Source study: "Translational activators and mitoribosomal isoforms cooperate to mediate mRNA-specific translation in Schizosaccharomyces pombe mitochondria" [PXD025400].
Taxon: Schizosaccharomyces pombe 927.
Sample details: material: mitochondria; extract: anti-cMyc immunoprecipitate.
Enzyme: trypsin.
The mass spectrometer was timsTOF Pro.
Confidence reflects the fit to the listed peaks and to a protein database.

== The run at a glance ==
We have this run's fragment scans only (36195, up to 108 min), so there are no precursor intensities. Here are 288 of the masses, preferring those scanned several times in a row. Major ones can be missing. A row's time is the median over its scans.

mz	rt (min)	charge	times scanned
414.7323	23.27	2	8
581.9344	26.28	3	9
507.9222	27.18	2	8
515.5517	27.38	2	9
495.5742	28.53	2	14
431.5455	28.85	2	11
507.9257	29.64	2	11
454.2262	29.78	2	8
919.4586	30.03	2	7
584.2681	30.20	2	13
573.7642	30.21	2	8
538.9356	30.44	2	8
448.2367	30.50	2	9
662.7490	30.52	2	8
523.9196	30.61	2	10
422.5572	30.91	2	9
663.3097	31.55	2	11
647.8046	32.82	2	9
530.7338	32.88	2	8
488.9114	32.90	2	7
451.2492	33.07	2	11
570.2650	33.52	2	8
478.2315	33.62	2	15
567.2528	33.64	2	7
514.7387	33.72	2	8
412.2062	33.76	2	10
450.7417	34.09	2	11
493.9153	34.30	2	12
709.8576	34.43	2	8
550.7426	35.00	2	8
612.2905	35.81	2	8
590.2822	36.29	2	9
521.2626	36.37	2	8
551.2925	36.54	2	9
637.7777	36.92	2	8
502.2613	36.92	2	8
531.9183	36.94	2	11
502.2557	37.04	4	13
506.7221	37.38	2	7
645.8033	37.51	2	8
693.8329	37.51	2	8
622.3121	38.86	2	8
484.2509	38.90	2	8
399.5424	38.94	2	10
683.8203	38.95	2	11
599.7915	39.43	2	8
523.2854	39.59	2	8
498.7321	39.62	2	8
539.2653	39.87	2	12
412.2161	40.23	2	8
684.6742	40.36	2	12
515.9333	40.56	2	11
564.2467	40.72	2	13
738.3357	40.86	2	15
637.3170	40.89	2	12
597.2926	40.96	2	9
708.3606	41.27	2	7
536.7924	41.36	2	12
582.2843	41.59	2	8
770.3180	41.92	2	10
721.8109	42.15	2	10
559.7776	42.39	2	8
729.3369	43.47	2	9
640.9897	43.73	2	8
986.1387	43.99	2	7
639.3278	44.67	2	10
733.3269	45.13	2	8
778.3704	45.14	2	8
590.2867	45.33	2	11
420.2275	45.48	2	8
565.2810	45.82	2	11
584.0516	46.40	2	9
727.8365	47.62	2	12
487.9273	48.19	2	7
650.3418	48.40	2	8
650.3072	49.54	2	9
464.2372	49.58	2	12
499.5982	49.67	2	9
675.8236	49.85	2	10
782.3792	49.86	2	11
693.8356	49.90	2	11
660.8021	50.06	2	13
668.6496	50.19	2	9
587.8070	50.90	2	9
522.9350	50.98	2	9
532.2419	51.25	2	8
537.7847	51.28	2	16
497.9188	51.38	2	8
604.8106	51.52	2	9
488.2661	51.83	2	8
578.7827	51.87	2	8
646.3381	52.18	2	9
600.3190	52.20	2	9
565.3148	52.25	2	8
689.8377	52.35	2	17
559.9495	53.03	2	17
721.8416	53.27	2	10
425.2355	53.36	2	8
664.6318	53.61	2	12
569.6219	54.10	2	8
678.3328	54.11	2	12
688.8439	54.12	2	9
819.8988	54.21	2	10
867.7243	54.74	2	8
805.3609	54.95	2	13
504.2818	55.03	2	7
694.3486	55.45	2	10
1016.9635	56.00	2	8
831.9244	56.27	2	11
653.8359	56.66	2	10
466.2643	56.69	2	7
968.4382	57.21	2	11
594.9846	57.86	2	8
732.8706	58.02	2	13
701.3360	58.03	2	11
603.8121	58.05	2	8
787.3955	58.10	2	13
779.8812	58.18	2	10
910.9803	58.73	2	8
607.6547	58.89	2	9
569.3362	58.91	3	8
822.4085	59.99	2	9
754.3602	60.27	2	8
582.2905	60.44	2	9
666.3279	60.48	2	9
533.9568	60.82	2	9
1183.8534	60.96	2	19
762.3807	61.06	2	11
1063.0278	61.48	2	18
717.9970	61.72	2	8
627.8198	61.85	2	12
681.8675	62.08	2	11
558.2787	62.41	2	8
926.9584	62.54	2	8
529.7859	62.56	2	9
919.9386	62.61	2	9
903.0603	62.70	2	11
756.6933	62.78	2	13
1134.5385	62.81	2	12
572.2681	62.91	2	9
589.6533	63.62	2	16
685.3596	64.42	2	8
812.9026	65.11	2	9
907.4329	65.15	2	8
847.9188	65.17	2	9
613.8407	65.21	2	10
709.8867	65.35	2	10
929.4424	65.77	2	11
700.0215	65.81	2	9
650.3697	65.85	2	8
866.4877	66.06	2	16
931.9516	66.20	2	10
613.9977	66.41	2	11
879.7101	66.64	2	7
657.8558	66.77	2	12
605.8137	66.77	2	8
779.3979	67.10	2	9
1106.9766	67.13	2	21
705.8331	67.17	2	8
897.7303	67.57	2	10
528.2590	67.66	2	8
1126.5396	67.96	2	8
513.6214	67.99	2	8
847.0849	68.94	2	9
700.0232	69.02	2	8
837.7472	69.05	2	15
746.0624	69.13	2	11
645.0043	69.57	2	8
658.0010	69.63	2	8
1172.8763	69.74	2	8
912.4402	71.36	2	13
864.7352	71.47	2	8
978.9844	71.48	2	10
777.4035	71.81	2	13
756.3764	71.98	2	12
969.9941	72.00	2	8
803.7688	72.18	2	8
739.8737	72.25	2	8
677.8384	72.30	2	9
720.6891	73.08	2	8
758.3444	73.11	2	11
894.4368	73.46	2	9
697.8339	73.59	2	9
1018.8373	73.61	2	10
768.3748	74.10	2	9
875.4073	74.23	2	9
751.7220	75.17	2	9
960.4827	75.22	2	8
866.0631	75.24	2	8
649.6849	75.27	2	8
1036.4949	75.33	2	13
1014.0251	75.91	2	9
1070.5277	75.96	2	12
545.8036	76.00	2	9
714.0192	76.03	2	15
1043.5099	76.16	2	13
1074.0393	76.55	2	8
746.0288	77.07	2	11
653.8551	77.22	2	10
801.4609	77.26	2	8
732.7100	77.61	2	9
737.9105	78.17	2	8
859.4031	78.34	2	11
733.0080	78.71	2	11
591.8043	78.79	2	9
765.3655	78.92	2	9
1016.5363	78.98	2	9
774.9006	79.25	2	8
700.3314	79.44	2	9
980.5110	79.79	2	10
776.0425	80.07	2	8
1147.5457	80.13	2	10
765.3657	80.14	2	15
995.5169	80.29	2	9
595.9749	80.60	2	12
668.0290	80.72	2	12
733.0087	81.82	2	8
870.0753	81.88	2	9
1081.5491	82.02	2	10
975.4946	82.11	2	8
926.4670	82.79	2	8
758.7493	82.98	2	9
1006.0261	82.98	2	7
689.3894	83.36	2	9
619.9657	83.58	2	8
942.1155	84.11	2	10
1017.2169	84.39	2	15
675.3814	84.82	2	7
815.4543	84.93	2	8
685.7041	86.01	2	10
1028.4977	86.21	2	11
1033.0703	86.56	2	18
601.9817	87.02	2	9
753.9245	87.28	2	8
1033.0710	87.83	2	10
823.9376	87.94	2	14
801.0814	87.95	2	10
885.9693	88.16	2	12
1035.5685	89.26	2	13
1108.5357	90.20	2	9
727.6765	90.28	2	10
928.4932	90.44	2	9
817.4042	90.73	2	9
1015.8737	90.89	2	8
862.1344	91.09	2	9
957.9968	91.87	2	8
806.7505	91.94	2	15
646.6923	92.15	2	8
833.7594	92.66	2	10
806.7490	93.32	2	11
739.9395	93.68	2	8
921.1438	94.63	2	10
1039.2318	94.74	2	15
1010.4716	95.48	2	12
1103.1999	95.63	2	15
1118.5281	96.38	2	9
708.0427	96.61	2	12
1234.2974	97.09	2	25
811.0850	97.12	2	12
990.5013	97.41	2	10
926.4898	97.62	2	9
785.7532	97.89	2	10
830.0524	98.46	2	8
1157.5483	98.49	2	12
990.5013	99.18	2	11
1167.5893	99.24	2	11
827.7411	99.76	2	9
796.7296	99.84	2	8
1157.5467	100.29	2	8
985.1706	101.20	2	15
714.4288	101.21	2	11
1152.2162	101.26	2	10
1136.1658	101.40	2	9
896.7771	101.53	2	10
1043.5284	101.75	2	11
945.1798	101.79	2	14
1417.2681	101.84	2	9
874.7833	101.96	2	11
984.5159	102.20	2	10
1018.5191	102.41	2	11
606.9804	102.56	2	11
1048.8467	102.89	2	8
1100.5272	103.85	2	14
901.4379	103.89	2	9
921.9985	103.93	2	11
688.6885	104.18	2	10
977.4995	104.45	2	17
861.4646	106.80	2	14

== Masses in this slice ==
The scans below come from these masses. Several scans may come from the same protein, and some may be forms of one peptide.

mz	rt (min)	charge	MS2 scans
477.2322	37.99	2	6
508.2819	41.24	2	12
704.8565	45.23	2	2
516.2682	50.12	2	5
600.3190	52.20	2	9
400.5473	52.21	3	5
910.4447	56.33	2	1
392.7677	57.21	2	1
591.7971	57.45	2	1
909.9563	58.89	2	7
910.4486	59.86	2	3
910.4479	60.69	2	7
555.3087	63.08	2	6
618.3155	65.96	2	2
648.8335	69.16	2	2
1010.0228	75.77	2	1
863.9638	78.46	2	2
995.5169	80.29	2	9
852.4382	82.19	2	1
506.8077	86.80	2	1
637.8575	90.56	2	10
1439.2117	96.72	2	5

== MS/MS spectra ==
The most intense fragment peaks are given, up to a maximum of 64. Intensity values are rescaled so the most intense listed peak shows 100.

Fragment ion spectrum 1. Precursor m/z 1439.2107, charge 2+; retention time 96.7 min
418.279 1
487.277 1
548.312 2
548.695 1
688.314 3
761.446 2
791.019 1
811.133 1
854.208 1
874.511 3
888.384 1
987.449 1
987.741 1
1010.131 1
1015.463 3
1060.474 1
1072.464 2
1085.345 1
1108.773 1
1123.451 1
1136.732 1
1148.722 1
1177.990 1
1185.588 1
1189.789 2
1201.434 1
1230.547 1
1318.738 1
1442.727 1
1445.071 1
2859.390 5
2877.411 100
Matched peaks: 761.446 (y7), 874.511 (y8), 1318.738 (y13), 688.314 (b7), 1015.463 (b11), 2877.411 (precursor)
Peptide: VSSDVEAGGNVTWDAASTANAITLELASK (0.60)

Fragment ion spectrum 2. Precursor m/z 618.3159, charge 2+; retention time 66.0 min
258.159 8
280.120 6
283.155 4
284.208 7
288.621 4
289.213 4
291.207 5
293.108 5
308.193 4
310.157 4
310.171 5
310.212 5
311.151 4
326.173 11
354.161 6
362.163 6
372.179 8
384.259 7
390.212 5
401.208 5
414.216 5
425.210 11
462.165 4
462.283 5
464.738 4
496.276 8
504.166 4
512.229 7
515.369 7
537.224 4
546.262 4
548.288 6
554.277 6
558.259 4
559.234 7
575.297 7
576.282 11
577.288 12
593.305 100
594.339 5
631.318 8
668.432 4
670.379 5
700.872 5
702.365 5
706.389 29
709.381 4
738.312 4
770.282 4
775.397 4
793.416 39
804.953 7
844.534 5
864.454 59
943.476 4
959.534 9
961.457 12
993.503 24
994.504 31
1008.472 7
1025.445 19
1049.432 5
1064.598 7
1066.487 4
Matched peaks: 593.305 (y5), 706.389 (y6), 793.416 (y7), 864.454 (y8), 993.503 (y9), 372.179 (b3), 575.297 (y5-18), 576.282 (y5-17), 775.397 (y7-18), 354.161 (b3-18), 425.210 (b4-18), 512.229 (b5-18)
Peptide: ELEASLPSSFR (0.99)

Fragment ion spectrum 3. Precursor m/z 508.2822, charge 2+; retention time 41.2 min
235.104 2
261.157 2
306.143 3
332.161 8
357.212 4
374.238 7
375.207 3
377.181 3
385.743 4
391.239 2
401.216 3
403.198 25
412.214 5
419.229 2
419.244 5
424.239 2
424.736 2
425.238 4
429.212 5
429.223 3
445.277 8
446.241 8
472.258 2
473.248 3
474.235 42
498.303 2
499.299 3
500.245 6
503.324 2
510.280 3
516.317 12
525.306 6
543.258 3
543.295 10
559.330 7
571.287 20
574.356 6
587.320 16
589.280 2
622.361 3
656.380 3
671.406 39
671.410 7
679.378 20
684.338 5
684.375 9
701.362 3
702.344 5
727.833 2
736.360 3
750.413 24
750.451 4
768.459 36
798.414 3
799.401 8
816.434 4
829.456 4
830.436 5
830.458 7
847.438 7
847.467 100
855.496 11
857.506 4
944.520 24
Matched peaks: 261.157 (y2), 374.238 (y3), 445.277 (y4), 516.317 (y5), 679.378 (y6), 750.413 (y7), 847.467 (y8), 424.239 (y8^2), 944.520 (y9), 500.245 (b5), 571.287 (b6), 357.212 (y3-17), 830.436 (y8-17), 472.258 (a5), 543.295 (a6), 306.143 (internal AYA), 332.161 (internal PAY), 377.181 (internal AYAA), 403.198 (internal PAYA), 419.229 (internal YAAI), 429.212 (internal PPAY), 474.235 (internal PAYAA), 587.320 (internal PAYAAI)
Peptide: APPAYAAINK (0.99)

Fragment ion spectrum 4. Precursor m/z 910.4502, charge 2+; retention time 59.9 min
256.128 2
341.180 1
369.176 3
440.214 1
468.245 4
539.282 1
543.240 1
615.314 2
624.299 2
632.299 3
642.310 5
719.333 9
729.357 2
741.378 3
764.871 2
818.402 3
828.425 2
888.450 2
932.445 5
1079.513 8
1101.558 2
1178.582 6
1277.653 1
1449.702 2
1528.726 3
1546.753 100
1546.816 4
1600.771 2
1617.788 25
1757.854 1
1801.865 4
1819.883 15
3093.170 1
Matched peaks: 632.299 (y6), 719.333 (y7), 818.402 (y8), 932.445 (y9), 1079.513 (y10), 1178.582 (y11), 1277.653 (y12), 1449.702 (y14), 1546.753 (y15), 1617.788 (y16), 543.240 (b6), 642.310 (b7), 741.378 (b8), 888.450 (b9), 1101.558 (b11), 764.871 (y15-18^2), 1600.771 (y16-17), 256.128 (b3-18), 624.299 (b7-18), 1819.883 (precursor), 369.176 (internal PN(+0.98)GV), 468.245 (internal PN(+0.98)GVV), 615.314 (internal PN(+0.98)GVVF)
Peptide: TTAPN(+0.98)GVVFNVSGNQDAK (0.98)

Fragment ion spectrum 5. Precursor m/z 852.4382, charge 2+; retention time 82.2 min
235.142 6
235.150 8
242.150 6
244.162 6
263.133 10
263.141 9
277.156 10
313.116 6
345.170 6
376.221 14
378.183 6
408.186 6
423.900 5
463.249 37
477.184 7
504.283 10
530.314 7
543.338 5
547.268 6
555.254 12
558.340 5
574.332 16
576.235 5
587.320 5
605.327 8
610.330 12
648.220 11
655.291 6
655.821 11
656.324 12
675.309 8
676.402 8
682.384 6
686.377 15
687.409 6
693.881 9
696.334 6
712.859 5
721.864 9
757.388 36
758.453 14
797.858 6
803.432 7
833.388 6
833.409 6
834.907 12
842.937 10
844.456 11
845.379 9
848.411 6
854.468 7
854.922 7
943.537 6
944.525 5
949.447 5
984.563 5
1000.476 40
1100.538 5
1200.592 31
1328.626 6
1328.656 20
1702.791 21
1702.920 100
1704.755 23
Matched peaks: 463.249 (y4), 610.330 (y5), 757.388 (y6), 1000.476 (y8), 1200.592 (y10), 1328.656 (y11), 263.141 (b2), 376.221 (b3), 504.283 (b4), 605.327 (b5), 345.170 (y3-17), 655.821 (y11-18^2), 656.324 (y11-17^2), 712.859 (y12-17^2), 587.320 (b5-18), 686.377 (b6-18), 235.142 (a2)
Peptide: VYLQTVNEFFTQSK (0.99)

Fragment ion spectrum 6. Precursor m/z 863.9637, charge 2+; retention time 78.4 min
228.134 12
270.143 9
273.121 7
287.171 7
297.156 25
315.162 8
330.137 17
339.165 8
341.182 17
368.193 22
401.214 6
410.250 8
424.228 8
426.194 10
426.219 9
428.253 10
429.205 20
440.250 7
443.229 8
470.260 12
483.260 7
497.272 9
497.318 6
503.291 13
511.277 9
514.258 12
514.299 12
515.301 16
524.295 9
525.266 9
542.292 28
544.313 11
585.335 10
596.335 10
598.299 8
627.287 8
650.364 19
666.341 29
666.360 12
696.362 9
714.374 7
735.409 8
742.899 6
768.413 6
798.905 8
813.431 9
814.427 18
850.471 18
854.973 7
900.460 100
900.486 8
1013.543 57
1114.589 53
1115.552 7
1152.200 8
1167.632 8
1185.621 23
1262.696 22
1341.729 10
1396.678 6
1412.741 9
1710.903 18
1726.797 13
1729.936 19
Matched peaks: 503.291 (y4), 650.364 (y5), 813.431 (y6), 900.460 (y7), 1013.543 (y8), 1114.589 (y9), 1185.621 (y10), 1341.729 (y12), 1412.741 (y13), 228.134 (b2), 315.162 (b3), 443.229 (b5), 542.292 (b6), 714.374 (b8), 1167.632 (y10-18), 798.905 (y15-17^2), 297.156 (b3-18), 368.193 (b4-18), 426.194 (b5-17), 525.266 (b6-17), 696.362 (b8-18), 287.171 (a3), 514.299 (a6), 273.121 (internal NSA)
Peptide: INSAGVATLSYFQTVR (0.99)

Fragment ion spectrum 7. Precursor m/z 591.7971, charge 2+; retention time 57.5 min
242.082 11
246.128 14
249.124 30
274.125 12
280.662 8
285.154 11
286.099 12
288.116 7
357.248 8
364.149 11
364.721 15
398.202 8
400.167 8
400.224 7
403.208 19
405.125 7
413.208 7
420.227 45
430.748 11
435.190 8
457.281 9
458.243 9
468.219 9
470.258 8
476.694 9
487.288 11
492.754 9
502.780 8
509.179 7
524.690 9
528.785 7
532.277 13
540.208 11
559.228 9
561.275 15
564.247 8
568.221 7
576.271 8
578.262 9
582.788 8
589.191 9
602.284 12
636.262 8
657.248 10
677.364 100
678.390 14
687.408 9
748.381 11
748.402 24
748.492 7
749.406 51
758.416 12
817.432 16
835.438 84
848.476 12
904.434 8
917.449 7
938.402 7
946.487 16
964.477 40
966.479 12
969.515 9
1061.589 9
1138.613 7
Matched peaks: 420.227 (y3), 677.364 (y6), 748.402 (y7), 835.438 (y8), 964.477 (y9), 435.190 (b4), 817.432 (y8-18), 582.788 (precursor-18^2), 288.116 (internal ESA), 364.149 (internal FES)
Peptide: AFESASGIC(+57.02)LK (0.99)

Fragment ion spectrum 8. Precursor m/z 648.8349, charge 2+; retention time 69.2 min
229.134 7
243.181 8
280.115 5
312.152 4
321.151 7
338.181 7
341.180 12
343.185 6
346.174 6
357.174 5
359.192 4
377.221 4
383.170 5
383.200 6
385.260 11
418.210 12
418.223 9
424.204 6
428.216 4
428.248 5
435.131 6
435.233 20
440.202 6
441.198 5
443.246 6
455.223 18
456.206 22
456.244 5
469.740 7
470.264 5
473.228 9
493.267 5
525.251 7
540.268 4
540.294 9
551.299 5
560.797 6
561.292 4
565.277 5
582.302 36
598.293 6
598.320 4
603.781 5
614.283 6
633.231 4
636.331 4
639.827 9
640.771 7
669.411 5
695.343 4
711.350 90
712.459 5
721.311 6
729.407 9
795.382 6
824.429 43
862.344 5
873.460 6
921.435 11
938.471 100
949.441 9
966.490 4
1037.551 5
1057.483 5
Matched peaks: 338.181 (y2), 435.233 (y3), 582.302 (y4), 711.350 (y5), 824.429 (y6), 938.471 (y7), 469.740 (y7^2), 1037.551 (y8), 359.192 (b4), 473.228 (b5), 321.151 (y2-17), 418.210 (y3-17), 565.277 (y4-17), 921.435 (y7-17), 560.797 (y9-18^2), 561.292 (y9-17^2), 341.180 (b4-18), 455.223 (b5-18), 456.206 (b5-17), 639.827 (precursor-18^2), 357.174 (internal NIE), 428.248 (internal TVNI), 456.244 (internal VNIE)
Peptide: ASTVNIEFPYR (0.99)

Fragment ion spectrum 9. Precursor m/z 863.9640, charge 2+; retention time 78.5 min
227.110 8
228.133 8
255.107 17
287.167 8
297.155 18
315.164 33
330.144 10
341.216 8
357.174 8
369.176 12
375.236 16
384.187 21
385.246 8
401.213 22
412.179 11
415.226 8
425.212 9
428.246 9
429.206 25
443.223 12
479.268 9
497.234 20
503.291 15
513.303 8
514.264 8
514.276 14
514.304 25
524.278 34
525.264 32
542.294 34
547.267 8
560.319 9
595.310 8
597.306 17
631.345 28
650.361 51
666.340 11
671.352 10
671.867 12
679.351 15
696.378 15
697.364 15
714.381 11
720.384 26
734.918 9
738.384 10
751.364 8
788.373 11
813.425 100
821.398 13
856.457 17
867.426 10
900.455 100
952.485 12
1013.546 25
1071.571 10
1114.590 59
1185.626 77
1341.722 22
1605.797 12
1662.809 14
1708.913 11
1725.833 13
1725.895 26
The same precursor as scan 6 and at about the same time. The peaks in common include scan 6's y4, y5, y6, y7, y8, y9, y10 and y12.
Matched peaks: 375.236 (y3), 503.291 (y4), 650.361 (y5), 813.425 (y6), 900.455 (y7), 1013.546 (y8), 1114.590 (y9), 1185.626 (y10), 1341.722 (y12), 671.352 (y12^2), 228.133 (b2), 315.164 (b3), 443.223 (b5), 542.294 (b6), 714.381 (b8), 297.155 (b3-18), 369.176 (b4-17), 425.212 (b5-18), 524.278 (b6-18), 525.264 (b6-17), 595.310 (b7-18), 696.378 (b8-18), 287.167 (a3), 385.246 (internal VATL)
Peptide: INSAGVATLSYFQTVR (0.99)

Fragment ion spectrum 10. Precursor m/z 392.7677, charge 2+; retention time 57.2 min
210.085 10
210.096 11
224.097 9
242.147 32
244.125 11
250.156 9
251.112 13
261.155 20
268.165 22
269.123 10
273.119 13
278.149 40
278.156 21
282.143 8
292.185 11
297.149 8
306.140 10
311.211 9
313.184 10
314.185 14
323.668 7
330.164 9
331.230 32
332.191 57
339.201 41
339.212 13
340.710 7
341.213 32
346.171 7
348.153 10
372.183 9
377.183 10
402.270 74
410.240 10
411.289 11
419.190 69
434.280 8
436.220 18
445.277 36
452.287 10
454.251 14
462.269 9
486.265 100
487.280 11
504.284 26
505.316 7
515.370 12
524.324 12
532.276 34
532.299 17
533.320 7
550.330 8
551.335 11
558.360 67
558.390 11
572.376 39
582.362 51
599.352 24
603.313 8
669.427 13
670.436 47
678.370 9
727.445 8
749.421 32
Matched peaks: 261.155 (y2), 332.191 (y3), 445.277 (y4), 558.360 (y5), 244.125 (y2-17)
Peptide: LLLIANK (0.75)

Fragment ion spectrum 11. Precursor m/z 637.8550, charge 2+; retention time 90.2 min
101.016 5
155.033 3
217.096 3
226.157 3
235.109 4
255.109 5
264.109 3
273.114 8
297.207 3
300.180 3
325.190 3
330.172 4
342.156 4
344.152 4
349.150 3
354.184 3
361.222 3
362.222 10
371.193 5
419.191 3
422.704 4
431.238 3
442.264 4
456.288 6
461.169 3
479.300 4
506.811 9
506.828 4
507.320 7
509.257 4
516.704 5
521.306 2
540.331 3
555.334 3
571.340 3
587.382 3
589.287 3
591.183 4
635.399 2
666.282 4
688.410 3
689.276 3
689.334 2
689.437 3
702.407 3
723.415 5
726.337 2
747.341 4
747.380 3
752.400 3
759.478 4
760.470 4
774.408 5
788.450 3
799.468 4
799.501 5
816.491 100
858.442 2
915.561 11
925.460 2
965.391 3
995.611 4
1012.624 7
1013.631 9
Matched peaks: 361.222 (y3), 587.382 (y5), 759.478 (y7), 816.491 (y8), 915.561 (y9), 1012.624 (y10), 506.811 (y10^2), 456.288 (y4-18), 799.468 (y8-17), 571.340 (y11-18^2), 235.109 (a2)
Peptide: DFPVGATLLSVR (0.99)

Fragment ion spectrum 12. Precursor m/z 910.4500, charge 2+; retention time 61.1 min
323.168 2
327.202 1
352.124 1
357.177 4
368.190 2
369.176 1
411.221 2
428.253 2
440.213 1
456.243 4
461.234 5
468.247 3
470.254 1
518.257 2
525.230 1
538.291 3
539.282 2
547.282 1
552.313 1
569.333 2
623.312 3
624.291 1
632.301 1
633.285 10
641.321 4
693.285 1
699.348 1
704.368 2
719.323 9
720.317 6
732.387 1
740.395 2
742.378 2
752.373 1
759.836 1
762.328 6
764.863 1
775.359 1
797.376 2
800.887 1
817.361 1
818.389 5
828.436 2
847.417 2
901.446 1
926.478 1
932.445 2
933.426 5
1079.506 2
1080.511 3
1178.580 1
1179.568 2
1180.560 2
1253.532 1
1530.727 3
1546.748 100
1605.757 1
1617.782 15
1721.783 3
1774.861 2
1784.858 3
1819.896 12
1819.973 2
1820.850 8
Matched peaks: 461.234 (y4), 633.285 (y6), 720.317 (y7), 933.426 (y9), 1080.511 (y10), 1179.568 (y11), 1546.748 (y15), 1617.782 (y16), 641.321 (b7), 740.395 (b8), 764.863 (y15-18^2), 800.887 (y16-17^2), 525.230 (b6-17), 623.312 (b7-18), 624.291 (b7-17), 901.446 (precursor-18^2), 368.190 (internal PNGV)
Peptide: TTAPNGVVFNVSGN(+0.98)QDAK (0.75) or TTAPNGVVFN(+0.98)VSGNQDAK (0.10)
Positional isomers that this scan does not fully resolve.

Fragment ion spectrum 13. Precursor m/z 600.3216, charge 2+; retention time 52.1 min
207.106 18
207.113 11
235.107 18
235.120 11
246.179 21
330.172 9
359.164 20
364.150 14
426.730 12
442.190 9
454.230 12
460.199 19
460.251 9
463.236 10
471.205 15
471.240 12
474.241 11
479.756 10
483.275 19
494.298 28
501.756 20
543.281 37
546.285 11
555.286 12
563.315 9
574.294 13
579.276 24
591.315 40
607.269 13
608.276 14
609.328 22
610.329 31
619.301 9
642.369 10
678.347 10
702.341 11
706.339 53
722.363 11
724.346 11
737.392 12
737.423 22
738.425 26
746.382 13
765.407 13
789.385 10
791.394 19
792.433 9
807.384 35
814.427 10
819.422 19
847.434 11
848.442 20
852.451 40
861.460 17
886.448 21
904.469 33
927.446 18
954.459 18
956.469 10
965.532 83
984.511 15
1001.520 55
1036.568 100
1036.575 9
Matched peaks: 246.179 (y2), 494.298 (y4), 609.328 (y5), 737.423 (y6), 852.451 (y7), 426.730 (y7^2), 965.532 (y8), 483.275 (y8^2), 1036.568 (y9), 235.107 (b2), 591.315 (b5), 706.339 (b6), 807.384 (b7), 954.459 (b8), 574.294 (b5-17), 789.385 (b7-18), 207.113 (a2), 678.347 (a6), 364.150 (internal DTF)
Peptide: YALDKDTFVK (0.99)

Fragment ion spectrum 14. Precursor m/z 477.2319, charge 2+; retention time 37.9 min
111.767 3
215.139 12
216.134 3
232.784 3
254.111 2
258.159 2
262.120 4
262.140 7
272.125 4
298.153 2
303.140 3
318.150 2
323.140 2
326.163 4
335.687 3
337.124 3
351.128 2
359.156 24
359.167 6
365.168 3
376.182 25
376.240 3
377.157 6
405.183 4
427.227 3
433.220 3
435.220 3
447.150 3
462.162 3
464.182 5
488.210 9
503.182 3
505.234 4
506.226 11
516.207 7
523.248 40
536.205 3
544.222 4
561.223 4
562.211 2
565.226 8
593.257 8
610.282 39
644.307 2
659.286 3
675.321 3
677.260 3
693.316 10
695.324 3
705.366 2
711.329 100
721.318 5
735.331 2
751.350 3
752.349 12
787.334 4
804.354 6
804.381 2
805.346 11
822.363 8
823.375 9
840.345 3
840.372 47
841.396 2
Matched peaks: 262.140 (y2), 376.182 (y3), 523.248 (y4), 610.282 (y5), 711.329 (y6), 840.372 (y7), 359.156 (y3-17), 505.234 (y4-18), 506.226 (y4-17), 593.257 (y5-17), 693.316 (y6-18), 822.363 (y7-18), 215.139 (a2), 262.120 (internal FN)
Peptide: LETSFNDK (0.99)

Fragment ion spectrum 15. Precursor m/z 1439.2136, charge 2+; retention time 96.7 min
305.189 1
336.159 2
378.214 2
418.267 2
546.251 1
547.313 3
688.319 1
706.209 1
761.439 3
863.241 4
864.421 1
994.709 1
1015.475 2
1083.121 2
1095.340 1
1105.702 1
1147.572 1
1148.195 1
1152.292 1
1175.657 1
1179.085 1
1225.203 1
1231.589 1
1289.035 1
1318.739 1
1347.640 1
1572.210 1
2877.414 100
Matched peaks: 305.189 (y3), 418.267 (y4), 547.313 (y5), 761.439 (y7), 1318.739 (y13), 688.319 (b7), 1015.475 (b11), 2877.414 (precursor)
Peptide: VSSDVEAGGNVTWDAASTANAITLELASK (0.60)

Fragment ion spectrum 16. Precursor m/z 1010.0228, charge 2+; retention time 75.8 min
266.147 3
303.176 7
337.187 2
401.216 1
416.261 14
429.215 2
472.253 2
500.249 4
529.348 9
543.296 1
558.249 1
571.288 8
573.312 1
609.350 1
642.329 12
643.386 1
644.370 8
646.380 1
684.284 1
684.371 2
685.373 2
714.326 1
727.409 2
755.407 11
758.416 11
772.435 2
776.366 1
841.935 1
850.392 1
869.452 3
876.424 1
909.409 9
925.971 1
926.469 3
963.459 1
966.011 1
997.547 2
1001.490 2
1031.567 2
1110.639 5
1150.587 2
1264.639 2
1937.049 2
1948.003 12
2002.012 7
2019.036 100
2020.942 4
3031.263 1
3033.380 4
Relative to scan 3, this peptide measures about 1003.48 Da heavier. Shared peaks include that scan's b5 and b6. Shifted by that mass, divided by the ion's charge: that scan's y2 to 1264.639 (y10 here), y8^2 to 925.971 (y16^2 here), y9 to 1948.003 (y17 here).
Matched peaks: 303.176 (y2), 416.261 (y3), 529.348 (y4), 644.370 (y5), 758.416 (y6), 909.409 (y7), 1150.587 (y9), 1264.639 (y10), 841.935 (y14^2), 925.971 (y16^2), 1948.003 (y17), 266.147 (b3), 337.187 (b4), 500.249 (b5), 571.288 (b6), 642.329 (b7), 755.407 (b8), 869.452 (b9), 997.547 (b10), 1110.639 (b11), 472.253 (a5), 543.296 (a6), 727.409 (a8), 1001.490 (precursor-17^2), 2019.036 (precursor), 429.215 (internal PPAY)
Peptide: APPAYAAINKLC(+47.98)NDLLQR (0.90)

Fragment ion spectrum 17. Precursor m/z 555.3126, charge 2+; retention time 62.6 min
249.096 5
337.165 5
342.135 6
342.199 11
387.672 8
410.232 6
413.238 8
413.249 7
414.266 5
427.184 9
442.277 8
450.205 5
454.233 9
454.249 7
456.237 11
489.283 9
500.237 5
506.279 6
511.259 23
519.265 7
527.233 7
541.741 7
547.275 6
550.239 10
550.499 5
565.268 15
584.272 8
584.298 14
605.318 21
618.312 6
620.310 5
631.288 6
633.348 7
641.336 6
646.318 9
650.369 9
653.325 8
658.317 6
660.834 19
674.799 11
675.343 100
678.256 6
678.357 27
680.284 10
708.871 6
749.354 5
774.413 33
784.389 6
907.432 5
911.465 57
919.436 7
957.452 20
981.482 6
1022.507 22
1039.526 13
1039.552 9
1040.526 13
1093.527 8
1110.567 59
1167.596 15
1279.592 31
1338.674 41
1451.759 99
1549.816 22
Matched peaks: nothing assigned
Peptide: unidentified

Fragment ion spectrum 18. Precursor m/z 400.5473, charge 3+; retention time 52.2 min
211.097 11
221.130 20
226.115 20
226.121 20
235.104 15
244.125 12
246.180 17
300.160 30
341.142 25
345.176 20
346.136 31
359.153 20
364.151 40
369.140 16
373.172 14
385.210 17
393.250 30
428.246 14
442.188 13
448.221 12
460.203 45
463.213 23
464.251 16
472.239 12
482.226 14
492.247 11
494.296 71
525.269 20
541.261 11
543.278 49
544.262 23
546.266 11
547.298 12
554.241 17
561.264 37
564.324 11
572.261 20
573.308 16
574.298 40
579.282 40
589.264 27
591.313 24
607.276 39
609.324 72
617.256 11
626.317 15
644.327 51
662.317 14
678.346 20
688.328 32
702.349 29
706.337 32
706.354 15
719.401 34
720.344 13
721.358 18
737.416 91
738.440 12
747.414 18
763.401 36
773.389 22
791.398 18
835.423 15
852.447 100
The same neutral mass as scan 13, at another charge and at about the same time. Shared peaks include that scan's b2, b5, b6, y2, y4, y5, y6 and y7.
Matched peaks: 246.180 (y2), 393.250 (y3), 494.296 (y4), 609.324 (y5), 737.416 (y6), 852.447 (y7), 235.104 (b2), 463.213 (b4), 591.313 (b5), 706.337 (b6), 719.401 (y6-18), 835.423 (y7-17), 573.308 (b5-18), 688.328 (b6-18), 678.346 (a6), 345.176 (internal KDT), 346.136 (internal DTF-18), 359.153 (internal DKD), 364.151 (internal DTF), 428.246 (internal ALDK), 460.203 (internal DKDT), 472.239 (internal LDKD), 492.247 (internal KDTF)
Peptide: YALDKDTFVK (0.99)

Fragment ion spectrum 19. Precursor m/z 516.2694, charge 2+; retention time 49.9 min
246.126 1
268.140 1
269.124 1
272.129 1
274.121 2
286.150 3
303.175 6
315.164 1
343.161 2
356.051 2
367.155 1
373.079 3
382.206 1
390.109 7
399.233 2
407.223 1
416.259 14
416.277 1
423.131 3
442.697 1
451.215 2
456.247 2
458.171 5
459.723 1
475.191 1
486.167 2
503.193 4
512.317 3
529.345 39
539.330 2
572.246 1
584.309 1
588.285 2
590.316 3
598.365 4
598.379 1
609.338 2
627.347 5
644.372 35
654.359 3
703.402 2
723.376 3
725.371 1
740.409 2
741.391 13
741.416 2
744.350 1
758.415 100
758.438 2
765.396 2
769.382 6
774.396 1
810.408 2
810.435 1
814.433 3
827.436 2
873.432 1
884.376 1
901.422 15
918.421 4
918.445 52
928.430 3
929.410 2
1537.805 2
Relative to scan 16, this peptide measures about 987.51 Da lighter. Recurring here: scan 16's y2, y3, y4, y5 and y6.
Matched peaks: 303.175 (y2), 416.259 (y3), 529.345 (y4), 644.372 (y5), 758.415 (y6), 918.445 (y7), 459.723 (y7^2), 274.121 (b2), 503.193 (b4), 286.150 (y2-17), 399.233 (y3-17), 512.317 (y4-17), 627.347 (y5-17), 740.409 (y6-18), 741.391 (y6-17), 901.422 (y7-17), 451.215 (y7-17^2), 486.167 (b4-17), 246.126 (a2), 343.161 (internal NDL), 390.109 (internal C(+57.02)ND), 456.247 (internal NDLL)
Peptide: LC(+57.02)NDLLQR (0.99)

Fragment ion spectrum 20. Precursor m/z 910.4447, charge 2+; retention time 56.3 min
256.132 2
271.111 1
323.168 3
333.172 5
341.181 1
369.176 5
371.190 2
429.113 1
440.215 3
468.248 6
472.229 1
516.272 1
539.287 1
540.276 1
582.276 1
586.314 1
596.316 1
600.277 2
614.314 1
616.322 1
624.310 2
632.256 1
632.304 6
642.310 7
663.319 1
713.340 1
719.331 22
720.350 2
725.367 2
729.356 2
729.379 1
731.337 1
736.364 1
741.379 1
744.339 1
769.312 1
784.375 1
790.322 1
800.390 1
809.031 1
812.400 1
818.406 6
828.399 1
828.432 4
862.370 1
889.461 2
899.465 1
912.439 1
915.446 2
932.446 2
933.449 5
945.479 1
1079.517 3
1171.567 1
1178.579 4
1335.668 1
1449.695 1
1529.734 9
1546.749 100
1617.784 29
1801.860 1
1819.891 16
The same precursor as scan 4, but 4 min earlier. The peaks in common include that scan's y7, y8, y9, y10, y11, y14, y15 and y16.
Matched peaks: 333.172 (y3), 632.304 (y6), 719.331 (y7), 818.406 (y8), 932.446 (y9), 1079.517 (y10), 1178.579 (y11), 1449.695 (y14), 1546.749 (y15), 1617.784 (y16), 371.190 (b4), 642.310 (b7), 741.379 (b8), 800.390 (y8-18), 1529.734 (y15-17), 256.132 (b3-18), 1171.567 (b12-17), 614.314 (a7), 1819.891 (precursor), 369.176 (internal PN(+0.98)GV), 468.248 (internal PN(+0.98)GVV)
Peptide: TTAPN(+0.98)GVVFNVSGNQDAK (0.70)

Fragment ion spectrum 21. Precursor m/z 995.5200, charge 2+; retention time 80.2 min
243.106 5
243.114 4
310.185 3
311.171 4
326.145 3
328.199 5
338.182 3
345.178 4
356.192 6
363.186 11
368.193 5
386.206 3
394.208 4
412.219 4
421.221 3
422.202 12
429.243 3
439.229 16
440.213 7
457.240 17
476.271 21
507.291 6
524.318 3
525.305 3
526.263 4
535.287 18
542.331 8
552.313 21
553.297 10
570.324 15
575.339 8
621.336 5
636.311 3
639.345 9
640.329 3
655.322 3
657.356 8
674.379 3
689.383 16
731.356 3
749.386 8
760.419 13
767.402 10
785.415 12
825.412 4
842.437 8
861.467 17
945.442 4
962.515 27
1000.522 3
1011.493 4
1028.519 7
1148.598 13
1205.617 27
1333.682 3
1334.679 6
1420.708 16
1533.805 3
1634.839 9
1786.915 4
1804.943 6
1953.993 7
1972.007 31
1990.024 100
Matched peaks: 363.186 (y3), 476.271 (y4), 575.339 (y5), 689.383 (y6), 760.419 (y7), 861.467 (y8), 962.515 (y9), 1148.598 (y10), 1205.617 (y11), 1333.682 (y12), 1420.708 (y13), 767.402 (y14^2), 1634.839 (y15), 1804.943 (y17), 243.106 (b3), 356.192 (b4), 457.240 (b5), 570.324 (b6), 657.356 (b7), 785.415 (b8), 842.437 (b9), 1028.519 (b10), 345.178 (y3-18), 338.182 (b4-18), 439.229 (b5-18), 440.213 (b5-17), 552.313 (b6-18), 553.297 (b6-17), 639.345 (b7-18), 640.329 (b7-17), 825.412 (b9-17), 1011.493 (b10-17), 328.199 (a4), 429.243 (a5), 542.331 (a6), 1000.522 (a10), 1990.024 (precursor), 386.206 (internal NGLT)
Peptide: ANGLTISQGWTTANVLESK (0.99)

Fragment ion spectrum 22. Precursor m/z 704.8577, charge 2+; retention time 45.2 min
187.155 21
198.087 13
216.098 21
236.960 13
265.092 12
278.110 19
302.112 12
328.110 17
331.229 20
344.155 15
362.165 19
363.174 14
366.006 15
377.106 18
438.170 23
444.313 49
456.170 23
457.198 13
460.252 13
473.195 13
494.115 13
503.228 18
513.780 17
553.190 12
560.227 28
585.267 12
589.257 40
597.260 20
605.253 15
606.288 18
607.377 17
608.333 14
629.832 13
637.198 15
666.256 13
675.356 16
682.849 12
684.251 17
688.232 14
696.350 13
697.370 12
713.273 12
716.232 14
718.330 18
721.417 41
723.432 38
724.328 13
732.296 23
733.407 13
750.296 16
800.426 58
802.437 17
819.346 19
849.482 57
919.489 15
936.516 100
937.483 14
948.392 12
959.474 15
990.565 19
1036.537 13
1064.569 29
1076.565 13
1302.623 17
Matched peaks: 331.229 (y3), 444.313 (y4), 607.377 (y5), 721.417 (y6), 849.482 (y7), 936.516 (y8), 1064.569 (y9), 216.098 (b2), 473.195 (b4), 560.227 (b5), 919.489 (y8-17), 460.252 (y8-17^2), 198.087 (b2-18), 328.110 (b3-17), 456.170 (b4-17), 696.350 (precursor-17^2), 344.155 (internal QSQ)
Peptide: TNEQSQNYLIAK (0.99)

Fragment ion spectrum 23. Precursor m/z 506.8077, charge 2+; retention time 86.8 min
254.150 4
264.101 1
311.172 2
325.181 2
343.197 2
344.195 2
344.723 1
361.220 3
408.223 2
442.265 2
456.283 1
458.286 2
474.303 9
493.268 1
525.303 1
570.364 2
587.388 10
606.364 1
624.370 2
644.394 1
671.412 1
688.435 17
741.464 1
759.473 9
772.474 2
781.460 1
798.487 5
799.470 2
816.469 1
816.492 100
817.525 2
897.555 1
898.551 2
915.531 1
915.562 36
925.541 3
Compared with scan 11, this peptide measures about 262.09 Da lighter. Shared peaks include that scan's y3, y5, y7, y8 and y9.
Matched peaks: 361.220 (y3), 474.303 (y4), 587.388 (y5), 688.435 (y6), 344.723 (y6^2), 759.473 (y7), 816.492 (y8), 915.562 (y9), 458.286 (y9^2), 254.150 (b3), 344.195 (y3-17), 570.364 (y5-17), 671.412 (y6-17), 741.464 (y7-18), 798.487 (y8-18), 799.470 (y8-17), 897.555 (y9-18), 408.223 (b5-18), 343.197 (internal GATL)
Peptide: PVGATLLSVR (0.99)

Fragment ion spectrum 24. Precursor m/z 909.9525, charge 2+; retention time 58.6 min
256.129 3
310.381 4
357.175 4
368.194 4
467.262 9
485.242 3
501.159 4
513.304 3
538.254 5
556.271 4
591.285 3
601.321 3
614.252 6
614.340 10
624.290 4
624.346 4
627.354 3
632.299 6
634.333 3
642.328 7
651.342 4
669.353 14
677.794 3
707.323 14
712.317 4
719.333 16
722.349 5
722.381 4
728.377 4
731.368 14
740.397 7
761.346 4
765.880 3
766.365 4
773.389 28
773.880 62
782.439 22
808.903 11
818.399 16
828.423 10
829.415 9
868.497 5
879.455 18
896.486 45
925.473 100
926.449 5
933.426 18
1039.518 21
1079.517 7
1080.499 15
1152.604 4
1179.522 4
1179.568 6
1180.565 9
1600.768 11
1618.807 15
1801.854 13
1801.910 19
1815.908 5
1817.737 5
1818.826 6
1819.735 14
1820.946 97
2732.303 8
Compared with scan 4, the neutral mass is about 1.00 Da lighter. Recurring here: scan 4's y6, y7, y8 and y10. Moved by the same mass: scan 4's b8 to 740.397.
Matched peaks: 632.299 (y6), 719.333 (y7), 818.399 (y8), 1079.517 (y10), 773.389 (y15^2), 808.903 (y16^2), 485.242 (b5), 740.397 (b8), 256.129 (b3-18), 624.290 (b7-17), 722.381 (b8-18)
Peptide: TTAPNGVVFNVSGNQDAK (0.90)

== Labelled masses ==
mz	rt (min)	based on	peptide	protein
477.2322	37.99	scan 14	LETSFNDK	por1
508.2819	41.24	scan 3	APPAYAAINK	por1
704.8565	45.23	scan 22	TNEQSQNYLIAK	SPAC17H9.07
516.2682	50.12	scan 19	LC(+57.02)NDLLQR	por1
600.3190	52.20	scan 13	YALDKDTFVK	por1
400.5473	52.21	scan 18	YALDKDTFVK	por1
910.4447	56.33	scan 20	TTAPN(+0.98)GVVFNVSGNQDAK (uncertain)	por1, if the peptide is right
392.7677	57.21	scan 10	LLLIANK (uncertain)	SPAC17H9.07, if the peptide is right
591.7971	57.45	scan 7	AFESASGIC(+57.02)LK	SPAC17H9.07
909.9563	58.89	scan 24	TTAPNGVVFNVSGNQDAK	por1
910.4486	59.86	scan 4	TTAPN(+0.98)GVVFNVSGNQDAK	por1
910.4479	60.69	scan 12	TTAPNGVVFNVSGN(+0.98)QDAK (site uncertain)	por1
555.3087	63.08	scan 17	unassigned	-
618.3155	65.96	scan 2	ELEASLPSSFR	pi049
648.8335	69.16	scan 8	ASTVNIEFPYR	pi049
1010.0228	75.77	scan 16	APPAYAAINKLC(+47.98)NDLLQR	por1
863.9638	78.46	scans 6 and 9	INSAGVATLSYFQTVR	por1
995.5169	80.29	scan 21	ANGLTISQGWTTANVLESK	por1
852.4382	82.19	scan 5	VYLQTVNEFFTQSK	SPAC17H9.07
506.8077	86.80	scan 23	PVGATLLSVR	por1
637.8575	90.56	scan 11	DFPVGATLLSVR	por1
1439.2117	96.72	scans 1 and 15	VSSDVEAGGNVTWDAASTANAITLELASK (uncertain)	por1, if the peptide is right

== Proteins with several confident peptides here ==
- Scans 2 and 8: 2 peptides of Putative methyltransferase SPBC8D2.16c (pi049, O13641). These scans cover residues 125-135 and 246-256 of its 315 residues.
- Scans 3, 4, 6, 9, 11, 12, 13, 14, 16, 18, 19, 21, 23 and 24: 10 peptides of Non-selective voltage-gated ion channel (por1, Q9P544). These scans cover residues 2-49, 56-82, 224-233 and 236-251 of its 282 residues. Scans 1, 15 and 20 may belong here too.
- Scans 5, 7 and 22: 3 peptides of Uncharacterized protein C17H9.07 (SPAC17H9.07, O13804). These scans cover residues 2-15 and 33-55 of its 120 residues. Scan 10 may belong here too.